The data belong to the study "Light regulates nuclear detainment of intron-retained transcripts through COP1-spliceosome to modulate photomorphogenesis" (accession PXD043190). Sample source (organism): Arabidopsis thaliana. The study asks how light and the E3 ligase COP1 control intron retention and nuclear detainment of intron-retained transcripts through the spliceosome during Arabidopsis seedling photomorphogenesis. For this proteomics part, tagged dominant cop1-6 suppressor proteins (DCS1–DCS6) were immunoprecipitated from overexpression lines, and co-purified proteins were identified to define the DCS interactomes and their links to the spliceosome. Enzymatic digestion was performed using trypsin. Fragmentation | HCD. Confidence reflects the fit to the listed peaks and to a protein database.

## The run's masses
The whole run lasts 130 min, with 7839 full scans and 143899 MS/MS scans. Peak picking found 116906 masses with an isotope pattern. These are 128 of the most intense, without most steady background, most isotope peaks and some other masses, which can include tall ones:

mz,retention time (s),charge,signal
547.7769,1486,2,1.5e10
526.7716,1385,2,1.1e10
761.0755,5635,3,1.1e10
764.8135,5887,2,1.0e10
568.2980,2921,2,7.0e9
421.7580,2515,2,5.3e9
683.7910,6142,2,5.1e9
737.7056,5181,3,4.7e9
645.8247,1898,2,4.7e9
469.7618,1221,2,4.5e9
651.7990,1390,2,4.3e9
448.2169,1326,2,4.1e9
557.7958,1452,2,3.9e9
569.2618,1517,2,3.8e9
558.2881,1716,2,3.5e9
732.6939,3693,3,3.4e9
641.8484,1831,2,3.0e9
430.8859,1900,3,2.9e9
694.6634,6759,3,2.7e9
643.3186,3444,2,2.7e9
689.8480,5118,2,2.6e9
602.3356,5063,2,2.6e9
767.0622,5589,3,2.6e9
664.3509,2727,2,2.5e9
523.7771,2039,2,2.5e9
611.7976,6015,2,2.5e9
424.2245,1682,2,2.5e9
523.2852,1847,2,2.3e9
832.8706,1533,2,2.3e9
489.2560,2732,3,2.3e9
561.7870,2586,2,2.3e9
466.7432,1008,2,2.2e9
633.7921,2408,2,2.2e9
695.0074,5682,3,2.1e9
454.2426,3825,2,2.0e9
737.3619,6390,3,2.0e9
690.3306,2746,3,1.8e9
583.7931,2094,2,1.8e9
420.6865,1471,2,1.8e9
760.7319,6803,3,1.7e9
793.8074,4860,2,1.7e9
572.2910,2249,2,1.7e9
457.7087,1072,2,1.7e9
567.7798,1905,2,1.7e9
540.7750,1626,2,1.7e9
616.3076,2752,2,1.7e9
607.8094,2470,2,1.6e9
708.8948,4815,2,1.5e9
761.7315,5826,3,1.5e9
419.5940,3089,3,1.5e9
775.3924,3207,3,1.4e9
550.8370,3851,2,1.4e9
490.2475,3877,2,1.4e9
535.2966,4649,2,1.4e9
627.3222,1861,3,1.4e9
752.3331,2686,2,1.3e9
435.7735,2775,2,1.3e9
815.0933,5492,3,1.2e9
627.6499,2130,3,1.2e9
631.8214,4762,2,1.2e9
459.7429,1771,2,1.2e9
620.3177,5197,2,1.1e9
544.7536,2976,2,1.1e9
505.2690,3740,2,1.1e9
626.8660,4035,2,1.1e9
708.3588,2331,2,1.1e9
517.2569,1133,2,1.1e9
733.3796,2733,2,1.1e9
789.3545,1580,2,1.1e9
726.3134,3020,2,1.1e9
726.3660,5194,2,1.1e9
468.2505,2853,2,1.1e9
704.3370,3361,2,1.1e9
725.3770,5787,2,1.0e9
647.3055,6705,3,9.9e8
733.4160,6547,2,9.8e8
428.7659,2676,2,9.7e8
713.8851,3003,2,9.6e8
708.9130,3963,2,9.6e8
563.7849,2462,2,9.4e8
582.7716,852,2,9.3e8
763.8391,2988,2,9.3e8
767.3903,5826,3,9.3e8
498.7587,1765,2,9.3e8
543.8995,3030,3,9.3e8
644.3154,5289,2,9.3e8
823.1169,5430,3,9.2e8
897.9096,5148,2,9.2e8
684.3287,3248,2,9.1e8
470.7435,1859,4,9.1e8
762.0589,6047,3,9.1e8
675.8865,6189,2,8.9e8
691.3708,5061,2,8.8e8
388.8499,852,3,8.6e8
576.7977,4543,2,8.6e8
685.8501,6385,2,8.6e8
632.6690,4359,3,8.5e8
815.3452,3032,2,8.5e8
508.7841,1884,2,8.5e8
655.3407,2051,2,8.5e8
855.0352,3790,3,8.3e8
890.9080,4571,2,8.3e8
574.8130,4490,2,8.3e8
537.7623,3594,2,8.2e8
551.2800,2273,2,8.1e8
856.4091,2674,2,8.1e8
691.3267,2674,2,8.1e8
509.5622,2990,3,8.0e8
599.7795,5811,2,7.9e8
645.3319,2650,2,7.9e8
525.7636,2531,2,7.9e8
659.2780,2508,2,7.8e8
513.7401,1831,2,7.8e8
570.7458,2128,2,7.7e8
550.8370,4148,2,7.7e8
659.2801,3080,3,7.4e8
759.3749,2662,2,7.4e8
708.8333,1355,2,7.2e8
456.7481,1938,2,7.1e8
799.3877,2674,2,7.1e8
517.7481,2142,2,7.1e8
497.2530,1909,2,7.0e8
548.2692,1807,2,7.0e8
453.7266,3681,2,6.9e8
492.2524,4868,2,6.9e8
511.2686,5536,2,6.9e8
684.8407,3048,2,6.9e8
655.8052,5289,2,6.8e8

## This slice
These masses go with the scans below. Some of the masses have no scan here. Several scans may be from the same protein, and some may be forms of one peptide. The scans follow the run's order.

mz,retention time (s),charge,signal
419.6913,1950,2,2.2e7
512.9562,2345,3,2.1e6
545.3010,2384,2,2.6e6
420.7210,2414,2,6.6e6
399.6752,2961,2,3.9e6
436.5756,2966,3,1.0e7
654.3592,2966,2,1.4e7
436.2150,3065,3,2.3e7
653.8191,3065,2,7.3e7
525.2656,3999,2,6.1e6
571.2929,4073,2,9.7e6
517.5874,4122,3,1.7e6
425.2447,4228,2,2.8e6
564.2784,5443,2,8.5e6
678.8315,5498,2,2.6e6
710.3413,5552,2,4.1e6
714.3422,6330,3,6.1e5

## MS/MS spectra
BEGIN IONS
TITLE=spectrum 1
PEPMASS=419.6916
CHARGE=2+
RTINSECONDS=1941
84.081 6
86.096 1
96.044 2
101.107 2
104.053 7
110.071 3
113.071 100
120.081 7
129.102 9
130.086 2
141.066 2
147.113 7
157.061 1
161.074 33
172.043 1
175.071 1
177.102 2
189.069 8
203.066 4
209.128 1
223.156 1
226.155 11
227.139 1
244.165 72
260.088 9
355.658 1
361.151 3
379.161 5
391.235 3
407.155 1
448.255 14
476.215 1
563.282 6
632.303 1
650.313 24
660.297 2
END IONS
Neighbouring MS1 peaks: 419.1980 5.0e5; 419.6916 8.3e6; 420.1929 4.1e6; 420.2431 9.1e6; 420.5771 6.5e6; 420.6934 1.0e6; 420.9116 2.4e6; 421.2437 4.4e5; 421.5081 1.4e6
Match: GMSDGFPK, very high
Source protein: Mitochondrial phosphate carrier protein 3, mitochondrial (MPT3, Q9FMU6)
Peak identities:
244.165,y2
161.074,a2
650.313,y6
448.255,y4
226.155,y2-H2O
260.088,internal-SDG
129.102,y1-H2O
189.069,b2
120.081,Imm-F
147.113,y1
104.053,Imm-M
84.081,Imm-K-NH3
563.282,y5
203.066,internal-SD
391.235,y3
130.086,y1-NH3
101.107,Imm-K
632.303,y6-H2O
175.071,internal-SD-CO
407.155,internal-SDGF
227.139,y2-NH3

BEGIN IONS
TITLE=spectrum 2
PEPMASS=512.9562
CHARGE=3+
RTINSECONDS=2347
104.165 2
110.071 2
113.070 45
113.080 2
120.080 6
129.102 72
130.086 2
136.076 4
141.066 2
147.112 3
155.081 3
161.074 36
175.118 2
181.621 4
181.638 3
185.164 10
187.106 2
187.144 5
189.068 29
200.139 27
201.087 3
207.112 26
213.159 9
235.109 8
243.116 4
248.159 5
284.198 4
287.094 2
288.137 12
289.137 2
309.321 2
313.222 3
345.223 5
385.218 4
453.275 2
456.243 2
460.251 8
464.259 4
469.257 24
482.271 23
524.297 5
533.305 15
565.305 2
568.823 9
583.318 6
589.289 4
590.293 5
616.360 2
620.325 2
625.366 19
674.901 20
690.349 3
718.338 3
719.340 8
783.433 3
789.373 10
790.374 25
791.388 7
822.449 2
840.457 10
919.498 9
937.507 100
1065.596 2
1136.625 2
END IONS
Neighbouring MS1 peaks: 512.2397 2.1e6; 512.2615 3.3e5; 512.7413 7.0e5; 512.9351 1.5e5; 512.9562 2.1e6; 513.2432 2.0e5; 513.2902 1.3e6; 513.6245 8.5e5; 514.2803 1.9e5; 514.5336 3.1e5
Match: GMVLAKPGSITPHTK, very high
Source protein: Elongation factor Tu, chloroplastic (TUFA, P17745)
Peak identities:
937.507,y9
129.102,y1-H2O
161.074,a2
189.068,b2
200.139,internal-AK
469.257,y9^2
482.271,y4
674.901,y13^2
625.366,y12^2
533.305,y10^2
288.137,b3
185.164,internal-VL-CO
840.457,y8
919.498,y9-H2O
213.159,internal-VL
568.823,y11^2
460.251,y9-H2O^2
583.318,y5
248.159,y2
524.297,y10-H2O^2
385.218,y3
464.259,y4-H2O
284.198,internal-VLA
313.222,internal-LAK
783.433,y7
147.112,y1
155.081,internal-PG
616.360,y12-H2O^2
110.071,Imm-H
565.305,y5-H2O
1065.596,y10
822.449,y8-H2O
130.086,y1-NH3
456.243,internal-PGSIT
Probably co-isolated: SFAEEDIGR (2+, m/z 512.24): y1 175.118, b2 235.109, y3 345.223, y5 589.289, y6 718.338, y7 789.373

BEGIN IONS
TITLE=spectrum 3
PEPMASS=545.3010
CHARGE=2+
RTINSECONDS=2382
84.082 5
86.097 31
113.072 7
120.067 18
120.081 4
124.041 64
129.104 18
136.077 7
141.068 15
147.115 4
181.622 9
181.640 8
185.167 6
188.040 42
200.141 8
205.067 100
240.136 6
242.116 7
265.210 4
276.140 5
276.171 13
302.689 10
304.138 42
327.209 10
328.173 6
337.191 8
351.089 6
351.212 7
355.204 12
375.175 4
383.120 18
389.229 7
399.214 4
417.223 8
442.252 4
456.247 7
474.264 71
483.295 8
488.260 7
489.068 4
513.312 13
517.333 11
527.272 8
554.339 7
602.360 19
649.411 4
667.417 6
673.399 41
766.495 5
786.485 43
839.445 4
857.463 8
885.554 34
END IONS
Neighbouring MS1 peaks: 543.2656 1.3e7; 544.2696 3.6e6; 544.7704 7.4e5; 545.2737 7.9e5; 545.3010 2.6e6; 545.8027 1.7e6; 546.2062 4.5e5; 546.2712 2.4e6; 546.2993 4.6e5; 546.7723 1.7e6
Match: GM[Oxidation]VLAKPGSIT, very high
Source protein: Elongation factor Tu, chloroplastic (TUFA, P17745)
Peak identities:
205.067,b2
474.264,y5
786.485,y8
304.138,b3
673.399,y7
885.554,y9
86.097,Imm-L/I
602.360,y6
120.067,y1
141.068,b2-CH4SO
513.312,p-CH4SO^2
355.204,internal-PGSI
200.141,internal-AK
857.463,b9
417.223,b4
488.260,b5
242.116,internal-PGS
389.229,a4
456.247,y5-H2O
240.136,b3-CH4SO
276.140,a3
84.082,Imm-K-NH3
399.214,b4-H2O
649.411,b7-CH4SO

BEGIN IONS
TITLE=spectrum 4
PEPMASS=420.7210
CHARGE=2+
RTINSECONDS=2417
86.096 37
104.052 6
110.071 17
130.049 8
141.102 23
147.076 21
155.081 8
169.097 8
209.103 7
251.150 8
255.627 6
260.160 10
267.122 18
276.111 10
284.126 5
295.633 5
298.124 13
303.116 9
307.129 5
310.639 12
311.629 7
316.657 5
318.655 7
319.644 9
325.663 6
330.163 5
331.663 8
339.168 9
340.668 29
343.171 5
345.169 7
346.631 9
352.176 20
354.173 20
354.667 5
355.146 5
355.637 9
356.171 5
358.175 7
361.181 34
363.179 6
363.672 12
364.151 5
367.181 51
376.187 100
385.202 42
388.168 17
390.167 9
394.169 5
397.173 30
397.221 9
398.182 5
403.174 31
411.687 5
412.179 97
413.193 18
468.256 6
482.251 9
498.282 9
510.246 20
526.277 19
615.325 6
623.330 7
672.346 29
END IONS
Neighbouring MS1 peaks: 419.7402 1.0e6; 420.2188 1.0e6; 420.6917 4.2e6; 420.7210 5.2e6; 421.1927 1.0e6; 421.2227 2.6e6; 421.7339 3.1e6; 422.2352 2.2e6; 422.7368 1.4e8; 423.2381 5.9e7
Match: APGFAHLQ, very high
Source protein: NADH dehydrogenase [ubiquinone] iron-sulfur protein 2 (NAD7, P93306)
Peak identities:
385.202,y7^2
86.096,Imm-L/I
672.346,y6
141.102,a2
147.076,y1
510.246,internal-PGFAH
413.193,internal-GFAH
110.071,Imm-H
260.160,y2
397.221,y3
130.049,y1-NH3
169.097,b2
623.330,internal-PGFAHL
468.256,y4
615.325,y5
356.171,internal-FAH

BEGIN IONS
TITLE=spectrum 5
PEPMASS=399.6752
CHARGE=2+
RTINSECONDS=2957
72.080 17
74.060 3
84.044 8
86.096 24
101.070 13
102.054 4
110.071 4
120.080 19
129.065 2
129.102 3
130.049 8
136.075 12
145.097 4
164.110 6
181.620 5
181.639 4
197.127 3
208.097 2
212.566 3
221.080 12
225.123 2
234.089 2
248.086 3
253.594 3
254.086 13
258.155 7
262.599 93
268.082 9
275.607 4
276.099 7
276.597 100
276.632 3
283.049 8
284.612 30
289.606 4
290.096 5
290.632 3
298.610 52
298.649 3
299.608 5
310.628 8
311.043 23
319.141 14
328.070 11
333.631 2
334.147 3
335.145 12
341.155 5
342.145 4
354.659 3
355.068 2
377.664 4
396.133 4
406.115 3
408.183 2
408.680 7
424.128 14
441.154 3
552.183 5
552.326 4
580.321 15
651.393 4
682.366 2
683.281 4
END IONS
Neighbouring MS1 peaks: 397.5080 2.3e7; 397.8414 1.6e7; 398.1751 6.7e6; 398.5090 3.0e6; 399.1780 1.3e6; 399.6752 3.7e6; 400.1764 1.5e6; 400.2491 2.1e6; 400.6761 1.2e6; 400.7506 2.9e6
Match: not identified

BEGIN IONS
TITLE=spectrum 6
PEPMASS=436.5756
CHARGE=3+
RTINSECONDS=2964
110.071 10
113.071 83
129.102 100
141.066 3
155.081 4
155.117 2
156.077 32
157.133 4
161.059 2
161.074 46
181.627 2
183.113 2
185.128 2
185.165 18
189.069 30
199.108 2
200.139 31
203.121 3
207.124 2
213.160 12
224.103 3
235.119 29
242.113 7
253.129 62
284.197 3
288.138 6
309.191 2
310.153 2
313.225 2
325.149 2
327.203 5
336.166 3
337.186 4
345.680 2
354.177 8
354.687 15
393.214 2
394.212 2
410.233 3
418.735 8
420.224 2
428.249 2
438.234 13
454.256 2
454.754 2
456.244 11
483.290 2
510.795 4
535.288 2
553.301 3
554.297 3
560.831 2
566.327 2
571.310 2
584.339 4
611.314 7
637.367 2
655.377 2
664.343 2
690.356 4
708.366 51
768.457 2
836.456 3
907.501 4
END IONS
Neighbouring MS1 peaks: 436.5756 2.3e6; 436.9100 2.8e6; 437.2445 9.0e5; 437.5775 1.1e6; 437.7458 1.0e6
Against scan 2, this peptide measures about 229.14 Da lighter. The peaks in common include that scan's b2 and b3. Moved by the same mass: scan 2's y3 to 156.077 (y1 here), y4 to 253.129 (y2 here), y5 to 354.177 (y3 here), y7 to 554.297 (y5 here), y8 to 611.314 (y6 here).
Match: GMVLAKPGSITPH, very high
Source protein: Elongation factor Tu, chloroplastic (TUFA, P17745)
Peak identities:
253.129,y2
708.366,y7
161.074,a2
156.077,y1
200.139,internal-AK
189.069,b2
235.119,y2-H2O
185.165,internal-VL-CO
354.687,y7^2
213.160,internal-VL
456.244,internal-PGSIT
110.071,Imm-H
354.177,y3
418.735,y8^2
611.314,y6
242.113,internal-PGS
288.138,b3
510.795,y10^2
907.501,y9
690.356,y7-H2O
157.133,internal-LA-CO
155.081,internal-PG
836.456,y8
554.297,y5
553.301,internal-PGSITP
284.197,internal-VLA
224.103,internal-PGS-H2O
336.166,y3-H2O
313.225,internal-LAK
185.128,internal-LA
345.680,y7-H2O^2
199.108,internal-TP
454.256,y9^2

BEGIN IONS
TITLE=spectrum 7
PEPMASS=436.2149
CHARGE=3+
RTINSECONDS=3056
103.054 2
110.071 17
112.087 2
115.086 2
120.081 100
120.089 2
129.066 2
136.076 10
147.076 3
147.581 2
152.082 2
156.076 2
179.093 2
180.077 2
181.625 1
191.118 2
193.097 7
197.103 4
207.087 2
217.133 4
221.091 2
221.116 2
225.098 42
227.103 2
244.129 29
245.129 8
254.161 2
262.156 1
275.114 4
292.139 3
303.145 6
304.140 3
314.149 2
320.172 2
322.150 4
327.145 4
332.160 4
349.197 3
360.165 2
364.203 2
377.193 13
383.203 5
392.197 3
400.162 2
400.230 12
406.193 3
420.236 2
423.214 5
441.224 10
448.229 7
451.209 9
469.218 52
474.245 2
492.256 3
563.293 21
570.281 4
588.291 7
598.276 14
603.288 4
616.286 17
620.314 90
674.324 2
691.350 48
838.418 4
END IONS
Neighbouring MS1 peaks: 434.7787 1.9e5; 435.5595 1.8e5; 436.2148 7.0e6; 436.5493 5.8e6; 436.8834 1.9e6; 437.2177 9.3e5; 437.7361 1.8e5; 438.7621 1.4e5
Match: HSPFFAGYRPQ, very high
Source protein: Elongation factor Tu, chloroplastic (TUFA, P17745)
Peak identities:
120.081,Imm-F
620.314,y5
469.218,b4
691.350,y6
225.098,b2
244.129,y2
563.293,y4
616.286,b5
110.071,Imm-H
598.276,b5-H2O
377.193,internal-GYR
400.230,y3
136.076,Imm-Y
441.224,a4
451.209,b4-H2O
245.129,internal-PF
193.097,internal-GY-CO
448.229,internal-AGYR
588.291,a5
383.203,y3-NH3
332.160,internal-SPF
838.418,y7
217.133,internal-PF-CO
603.288,y5-NH3
197.103,a2
322.150,b3
147.076,y1
392.197,internal-PFF
304.140,b3-H2O
320.172,internal-YR
674.324,y6-NH3
254.161,internal-RP
112.087,Imm-R-NH3
129.066,y1-H2O
227.103,y2-NH3
314.149,internal-SPF-H2O
221.091,internal-GY
207.087,b2-H2O
474.245,internal-GYRP

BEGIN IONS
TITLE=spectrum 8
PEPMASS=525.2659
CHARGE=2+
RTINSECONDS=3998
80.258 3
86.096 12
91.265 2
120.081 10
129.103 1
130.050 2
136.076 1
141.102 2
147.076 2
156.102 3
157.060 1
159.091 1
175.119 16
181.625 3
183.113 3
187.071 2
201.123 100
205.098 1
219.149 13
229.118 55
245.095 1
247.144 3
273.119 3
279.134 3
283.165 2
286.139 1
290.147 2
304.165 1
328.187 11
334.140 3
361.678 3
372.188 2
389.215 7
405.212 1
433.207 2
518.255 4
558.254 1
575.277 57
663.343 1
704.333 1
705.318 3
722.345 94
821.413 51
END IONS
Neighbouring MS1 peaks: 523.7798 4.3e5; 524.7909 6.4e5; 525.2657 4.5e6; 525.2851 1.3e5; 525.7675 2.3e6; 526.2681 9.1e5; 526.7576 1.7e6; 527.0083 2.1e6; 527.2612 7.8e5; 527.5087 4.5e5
Match: DIVFGEVDR, very high
Source protein: NADH dehydrogenase [ubiquinone] iron-sulfur protein 2 (NAD7, P93306)
Peak identities:
201.123,a2
722.345,y6
575.277,y5
229.118,b2
821.413,y7
175.119,y1
219.149,internal-VF-CO
86.096,Imm-L/I
328.187,b3
120.081,Imm-F
389.215,y3
518.255,y4
247.144,internal-VF
361.678,y6^2
334.140,internal-FGE
273.119,y2-NH3
705.318,y6-NH3
433.207,internal-VFGE
290.147,y2
372.188,y3-NH3
187.071,internal-GE
304.165,internal-VFG
286.139,internal-GEV
558.254,y5-NH3
704.333,y6-H2O
205.098,internal-FG

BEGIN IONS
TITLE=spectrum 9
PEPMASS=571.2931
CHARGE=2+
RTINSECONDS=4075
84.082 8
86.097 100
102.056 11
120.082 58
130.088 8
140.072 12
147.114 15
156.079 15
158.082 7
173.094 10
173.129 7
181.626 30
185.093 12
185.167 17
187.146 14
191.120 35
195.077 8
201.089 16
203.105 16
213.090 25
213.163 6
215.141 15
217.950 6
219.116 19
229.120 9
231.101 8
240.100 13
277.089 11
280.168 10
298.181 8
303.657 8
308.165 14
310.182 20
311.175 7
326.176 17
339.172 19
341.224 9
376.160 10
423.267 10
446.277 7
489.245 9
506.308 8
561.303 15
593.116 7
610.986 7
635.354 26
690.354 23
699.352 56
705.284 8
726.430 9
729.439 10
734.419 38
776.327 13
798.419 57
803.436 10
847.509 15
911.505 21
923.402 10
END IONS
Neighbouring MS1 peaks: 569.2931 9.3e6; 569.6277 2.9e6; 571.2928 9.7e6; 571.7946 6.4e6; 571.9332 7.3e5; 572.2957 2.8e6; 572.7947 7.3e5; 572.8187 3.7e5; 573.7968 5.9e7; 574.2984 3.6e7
Match: ETIVEM[Oxidation]IYK, very high
Source protein: Mitochondrial phosphate carrier protein 3, mitochondrial (MPT3, Q9FMU6)
Peak identities:
86.097,Imm-L/I
798.419,y6
699.352,y5
734.419,y6-CH4SO
635.354,y5-CH4SO
213.090,b2-H2O
911.505,y7
310.182,y2
326.176,b3-H2O
203.105,a2
847.509,y7-CH4SO
147.114,y1
102.056,a1
376.160,internal-VEM[Oxidation]
423.267,y3
489.245,internal-IVEM[Oxidation]
130.088,y1-NH3
506.308,y4-CH4SO
84.082,Imm-K-NH3
231.101,b2

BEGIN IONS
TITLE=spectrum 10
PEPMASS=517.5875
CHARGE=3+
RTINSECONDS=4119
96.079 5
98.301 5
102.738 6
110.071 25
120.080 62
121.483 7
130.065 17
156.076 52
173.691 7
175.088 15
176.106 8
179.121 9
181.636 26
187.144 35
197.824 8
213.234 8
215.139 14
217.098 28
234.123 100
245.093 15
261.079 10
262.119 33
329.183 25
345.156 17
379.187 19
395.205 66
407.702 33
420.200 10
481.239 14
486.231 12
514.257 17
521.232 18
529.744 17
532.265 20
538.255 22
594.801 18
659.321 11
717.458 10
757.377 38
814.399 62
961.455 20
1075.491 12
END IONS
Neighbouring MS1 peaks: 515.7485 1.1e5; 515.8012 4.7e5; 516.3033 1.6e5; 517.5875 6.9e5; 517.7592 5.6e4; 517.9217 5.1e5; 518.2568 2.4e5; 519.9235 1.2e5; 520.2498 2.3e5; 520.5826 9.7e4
Match: NFTLNFGPQHPAAH, very high
Source protein: NADH dehydrogenase [ubiquinone] iron-sulfur protein 2 (NAD7, P93306)
Peak identities:
234.123,a2
395.205,y4
814.399,y8
120.080,Imm-F
156.076,y1
757.377,y7
187.144,internal-TL-CO
407.702,y8^2
262.119,b2
329.183,internal-TLN
110.071,Imm-H
538.255,y10^2
532.265,y5
961.455,y9
379.187,y7^2
594.801,y11^2
345.156,b3-H2O
529.744,y10-NH3^2
245.093,b2-NH3
215.139,internal-TL
481.239,y9^2
420.200,internal-GPQH

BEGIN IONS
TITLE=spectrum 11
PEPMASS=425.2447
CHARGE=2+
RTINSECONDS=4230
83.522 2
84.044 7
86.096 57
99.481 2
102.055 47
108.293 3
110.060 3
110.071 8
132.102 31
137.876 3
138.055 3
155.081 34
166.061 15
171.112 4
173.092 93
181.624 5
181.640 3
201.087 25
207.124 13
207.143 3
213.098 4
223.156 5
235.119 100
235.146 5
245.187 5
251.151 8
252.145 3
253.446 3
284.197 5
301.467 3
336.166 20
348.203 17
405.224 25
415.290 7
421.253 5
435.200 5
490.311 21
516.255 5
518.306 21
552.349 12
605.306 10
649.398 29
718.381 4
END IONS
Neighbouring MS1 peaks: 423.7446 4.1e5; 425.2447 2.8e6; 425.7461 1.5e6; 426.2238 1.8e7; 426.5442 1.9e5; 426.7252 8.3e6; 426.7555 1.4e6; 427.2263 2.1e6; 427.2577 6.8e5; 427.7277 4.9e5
Match: AEPHIGLL, very high
Source protein: NADH dehydrogenase [ubiquinone] iron-sulfur protein 2 (NAD7, P93306)
Peak identities:
235.119,internal-PH
173.092,a2
86.096,Imm-L/I
102.055,Imm-E
132.102,y1
649.398,y6
201.087,b2
405.224,internal-PHIG
518.306,internal-PHIGL
348.203,internal-PHI
207.124,internal-PH-CO
552.349,y5
605.306,b6
110.071,Imm-H
251.151,internal-HI
84.044,Imm-E-H2O
415.290,y4
284.197,y3-H2O
421.253,internal-HIGL
435.200,b4
245.187,y2
223.156,internal-HI-CO
718.381,b7
171.112,internal-IG

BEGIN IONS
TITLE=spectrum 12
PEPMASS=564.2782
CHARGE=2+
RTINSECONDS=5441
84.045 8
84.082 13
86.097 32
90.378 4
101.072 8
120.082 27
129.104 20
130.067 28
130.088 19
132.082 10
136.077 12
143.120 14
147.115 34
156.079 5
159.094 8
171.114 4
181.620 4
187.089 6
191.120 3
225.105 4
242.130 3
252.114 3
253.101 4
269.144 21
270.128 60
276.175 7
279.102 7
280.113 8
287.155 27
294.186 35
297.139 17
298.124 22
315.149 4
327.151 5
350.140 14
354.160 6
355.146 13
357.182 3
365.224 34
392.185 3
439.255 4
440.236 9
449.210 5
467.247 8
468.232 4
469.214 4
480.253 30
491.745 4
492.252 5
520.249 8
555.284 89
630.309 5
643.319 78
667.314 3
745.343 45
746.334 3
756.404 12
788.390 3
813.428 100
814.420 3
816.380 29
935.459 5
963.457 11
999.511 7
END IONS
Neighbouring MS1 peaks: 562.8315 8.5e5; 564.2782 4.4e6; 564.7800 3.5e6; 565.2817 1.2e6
Match: QWGLYDAFK, very high
Source protein: Mitochondrial phosphate carrier protein 3, mitochondrial (MPT3, Q9FMU6)
Peak identities:
813.428,y7
555.284,p-H2O^2
643.319,y5
745.343,b6-H2O
294.186,y2
147.115,y1
365.224,y3
86.097,Imm-L/I
480.253,y4
816.380,b7-H2O
120.082,Imm-F
287.155,a2
298.124,b2-NH3
129.104,y1-H2O
130.088,y1-NH3
297.139,b2-H2O
143.120,internal-GL-CO
350.140,internal-YDA
355.146,b3-NH3
84.082,Imm-K-NH3
756.404,y6
136.077,Imm-Y
963.457,b8-H2O
101.072,a1
467.247,b4-H2O
159.094,Imm-W
84.045,Imm-Q-NH3
279.102,internal-YD
999.511,y8
276.175,y2-H2O
354.160,b3-H2O
630.309,b5-H2O
449.210,internal-GLYD
491.745,y8-NH3^2
171.114,internal-GL
468.232,b4-NH3
315.149,b2
392.185,internal-LYD

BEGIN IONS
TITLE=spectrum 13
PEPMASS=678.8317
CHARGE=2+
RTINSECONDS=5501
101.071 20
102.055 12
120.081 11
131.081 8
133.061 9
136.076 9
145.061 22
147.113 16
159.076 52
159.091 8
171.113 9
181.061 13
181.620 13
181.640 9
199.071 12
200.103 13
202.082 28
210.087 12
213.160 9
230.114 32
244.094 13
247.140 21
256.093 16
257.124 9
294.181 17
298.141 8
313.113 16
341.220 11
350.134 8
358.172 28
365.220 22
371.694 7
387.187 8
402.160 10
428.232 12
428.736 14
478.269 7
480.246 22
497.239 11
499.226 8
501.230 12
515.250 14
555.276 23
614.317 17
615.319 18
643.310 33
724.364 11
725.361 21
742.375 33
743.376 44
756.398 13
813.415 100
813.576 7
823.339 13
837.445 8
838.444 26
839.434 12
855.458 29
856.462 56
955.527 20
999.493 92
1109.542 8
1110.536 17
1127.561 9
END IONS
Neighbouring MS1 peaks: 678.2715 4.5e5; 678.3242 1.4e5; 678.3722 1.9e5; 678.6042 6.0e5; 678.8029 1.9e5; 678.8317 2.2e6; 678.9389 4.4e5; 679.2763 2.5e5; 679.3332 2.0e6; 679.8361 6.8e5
Compared with scan 12, the neutral mass is about 229.11 Da heavier. Shared peaks include scan 12's y1, y2, y3, y4, y5, y6, y7 and y8.
Match: TGAQWGLYDAFK, very high
Source protein: Mitochondrial phosphate carrier protein 3, mitochondrial (MPT3, Q9FMU6)
Peak identities:
813.415,y7
999.493,y8
159.076,b2
643.310,y5
230.114,b3
358.172,b4
555.276,y9-H2O^2
365.220,y3
480.246,y4
101.071,Imm-Q
1110.536,y9-NH3
294.181,y2
147.113,y1
200.103,internal-AQ
756.398,y6
120.081,Imm-F
257.124,internal-GAQ
136.076,Imm-Y
171.113,internal-GL
1127.561,y9
159.091,Imm-W
350.134,internal-YDA
1109.542,y9-H2O
131.081,a2

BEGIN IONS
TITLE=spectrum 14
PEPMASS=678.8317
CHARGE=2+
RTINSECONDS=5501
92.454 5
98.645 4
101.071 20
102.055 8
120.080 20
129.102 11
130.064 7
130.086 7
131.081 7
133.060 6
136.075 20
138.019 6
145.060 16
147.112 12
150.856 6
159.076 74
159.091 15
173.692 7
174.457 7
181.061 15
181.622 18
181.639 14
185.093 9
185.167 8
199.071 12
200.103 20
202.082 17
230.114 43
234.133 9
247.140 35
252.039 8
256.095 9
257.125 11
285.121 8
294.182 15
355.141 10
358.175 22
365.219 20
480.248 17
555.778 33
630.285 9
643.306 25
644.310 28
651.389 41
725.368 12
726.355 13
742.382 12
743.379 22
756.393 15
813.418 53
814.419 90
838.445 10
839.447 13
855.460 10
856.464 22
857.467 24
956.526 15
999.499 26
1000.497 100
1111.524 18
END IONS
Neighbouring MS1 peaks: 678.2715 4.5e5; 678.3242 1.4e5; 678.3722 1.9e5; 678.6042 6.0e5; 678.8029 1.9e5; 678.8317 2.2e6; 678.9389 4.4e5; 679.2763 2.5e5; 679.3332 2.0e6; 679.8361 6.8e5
Same precursor as scan 13 and at about the same time. Recurring here: scan 13's y1, y2, y3, y4, y5, y6, y7 and y8.
Match: TGAQWGLYDAFK, very high
Source protein: Mitochondrial phosphate carrier protein 3, mitochondrial (MPT3, Q9FMU6)
Peak identities:
159.076,b2
813.418,y7
230.114,b3
999.499,y8
643.306,y5
358.175,b4
101.071,Imm-Q
120.080,Imm-F
365.219,y3
136.075,Imm-Y
480.248,y4
756.393,y6
294.182,y2
159.091,Imm-W
147.112,y1
129.102,y1-H2O
257.125,internal-GAQ
130.086,y1-NH3
131.081,a2

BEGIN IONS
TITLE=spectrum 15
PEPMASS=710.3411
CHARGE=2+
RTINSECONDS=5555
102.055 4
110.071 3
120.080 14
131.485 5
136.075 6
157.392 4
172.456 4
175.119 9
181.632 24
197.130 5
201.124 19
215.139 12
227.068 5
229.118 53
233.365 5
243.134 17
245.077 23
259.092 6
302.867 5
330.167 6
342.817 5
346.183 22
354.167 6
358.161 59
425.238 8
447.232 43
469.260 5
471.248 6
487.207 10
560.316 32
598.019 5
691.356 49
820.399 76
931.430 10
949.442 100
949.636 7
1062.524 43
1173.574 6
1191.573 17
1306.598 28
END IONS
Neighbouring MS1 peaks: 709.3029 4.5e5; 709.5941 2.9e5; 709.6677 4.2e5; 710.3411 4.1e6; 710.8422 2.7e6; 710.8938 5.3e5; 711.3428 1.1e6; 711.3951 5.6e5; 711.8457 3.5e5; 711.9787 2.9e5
Match: IDELEEMLTGNR, very high
Source protein: NADH dehydrogenase [ubiquinone] iron-sulfur protein 2 (NAD7, P93306)
Peak identities:
949.442,y8
820.399,y7
358.161,b3
229.118,b2
691.356,y6
447.232,y4
1062.524,y9
560.316,y5
1306.598,y11
245.077,internal-DE
346.183,y3
201.124,a2
1191.573,y10
243.134,internal-EL
215.139,internal-LT
931.430,y8-H2O
487.207,internal-DELE
175.119,y1
330.167,a3
471.248,b4
259.092,internal-EE
197.130,internal-LT-H2O
227.068,internal-DE-H2O
102.055,Imm-E

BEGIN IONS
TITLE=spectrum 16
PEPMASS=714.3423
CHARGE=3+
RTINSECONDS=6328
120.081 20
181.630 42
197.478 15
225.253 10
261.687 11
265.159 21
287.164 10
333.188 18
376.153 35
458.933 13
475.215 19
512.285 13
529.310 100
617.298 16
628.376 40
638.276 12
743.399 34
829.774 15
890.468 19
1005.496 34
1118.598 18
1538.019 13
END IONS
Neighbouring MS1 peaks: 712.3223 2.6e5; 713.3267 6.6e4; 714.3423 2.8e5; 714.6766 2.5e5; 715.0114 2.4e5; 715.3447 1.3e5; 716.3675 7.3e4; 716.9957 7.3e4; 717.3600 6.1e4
Match: AAPYDVYDQLDFDVPVGTR, high
Source protein: NADH dehydrogenase [ubiquinone] iron-sulfur protein 2 (NAD7, P93306)
Peak identities:
529.310,y5
628.376,y6
376.153,internal-PYD
743.399,y7
1005.496,y9
265.159,y5^2
120.081,Imm-F
475.215,internal-PYDV
890.468,y8
333.188,y3
1118.598,y10
617.298,b6
512.285,y5-NH3

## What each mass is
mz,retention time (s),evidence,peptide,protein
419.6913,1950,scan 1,GMSDGFPK,MPT3
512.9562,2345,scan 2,GMVLAKPGSITPHTK,TUFA
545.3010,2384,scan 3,GM[Oxidation]VLAKPGSIT,TUFA
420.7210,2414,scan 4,APGFAHLQ,NAD7
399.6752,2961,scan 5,not assigned,-
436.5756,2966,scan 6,GMVLAKPGSITPH,TUFA
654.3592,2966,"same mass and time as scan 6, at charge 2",GMVLAKPGSITPH,TUFA
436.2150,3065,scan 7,HSPFFAGYRPQ,TUFA
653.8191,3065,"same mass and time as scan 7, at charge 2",HSPFFAGYRPQ,TUFA
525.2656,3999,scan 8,DIVFGEVDR,NAD7
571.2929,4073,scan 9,ETIVEM[Oxidation]IYK,MPT3
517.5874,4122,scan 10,NFTLNFGPQHPAAH,NAD7
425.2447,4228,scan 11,AEPHIGLL,NAD7
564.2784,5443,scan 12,QWGLYDAFK,MPT3
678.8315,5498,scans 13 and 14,TGAQWGLYDAFK,MPT3
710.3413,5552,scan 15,IDELEEMLTGNR,NAD7
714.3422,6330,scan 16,AAPYDVYDQLDFDVPVGTR,NAD7

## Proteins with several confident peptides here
- Scans 1, 9, 12, 13 and 14: 4 peptides of Mitochondrial phosphate carrier protein 3, mitochondrial (MPT3, Q9FMU6). These scans cover residues 212-219, 252-260 and 340-351 of its 375 residues.
- Scans 2, 3, 6 and 7: 4 peptides of Elongation factor Tu, chloroplastic (TUFA, P17745). These scans cover residues 367-381 and 397-407 of its 476 residues.
- Scans 4, 8, 10, 11, 15 and 16: 6 peptides of NADH dehydrogenase [ubiquinone] iron-sulfur protein 2 (NAD7, P93306). These scans cover residues 10-23, 40-47, 186-197, 236-254, 357-364 and 386-394 of its 394 residues.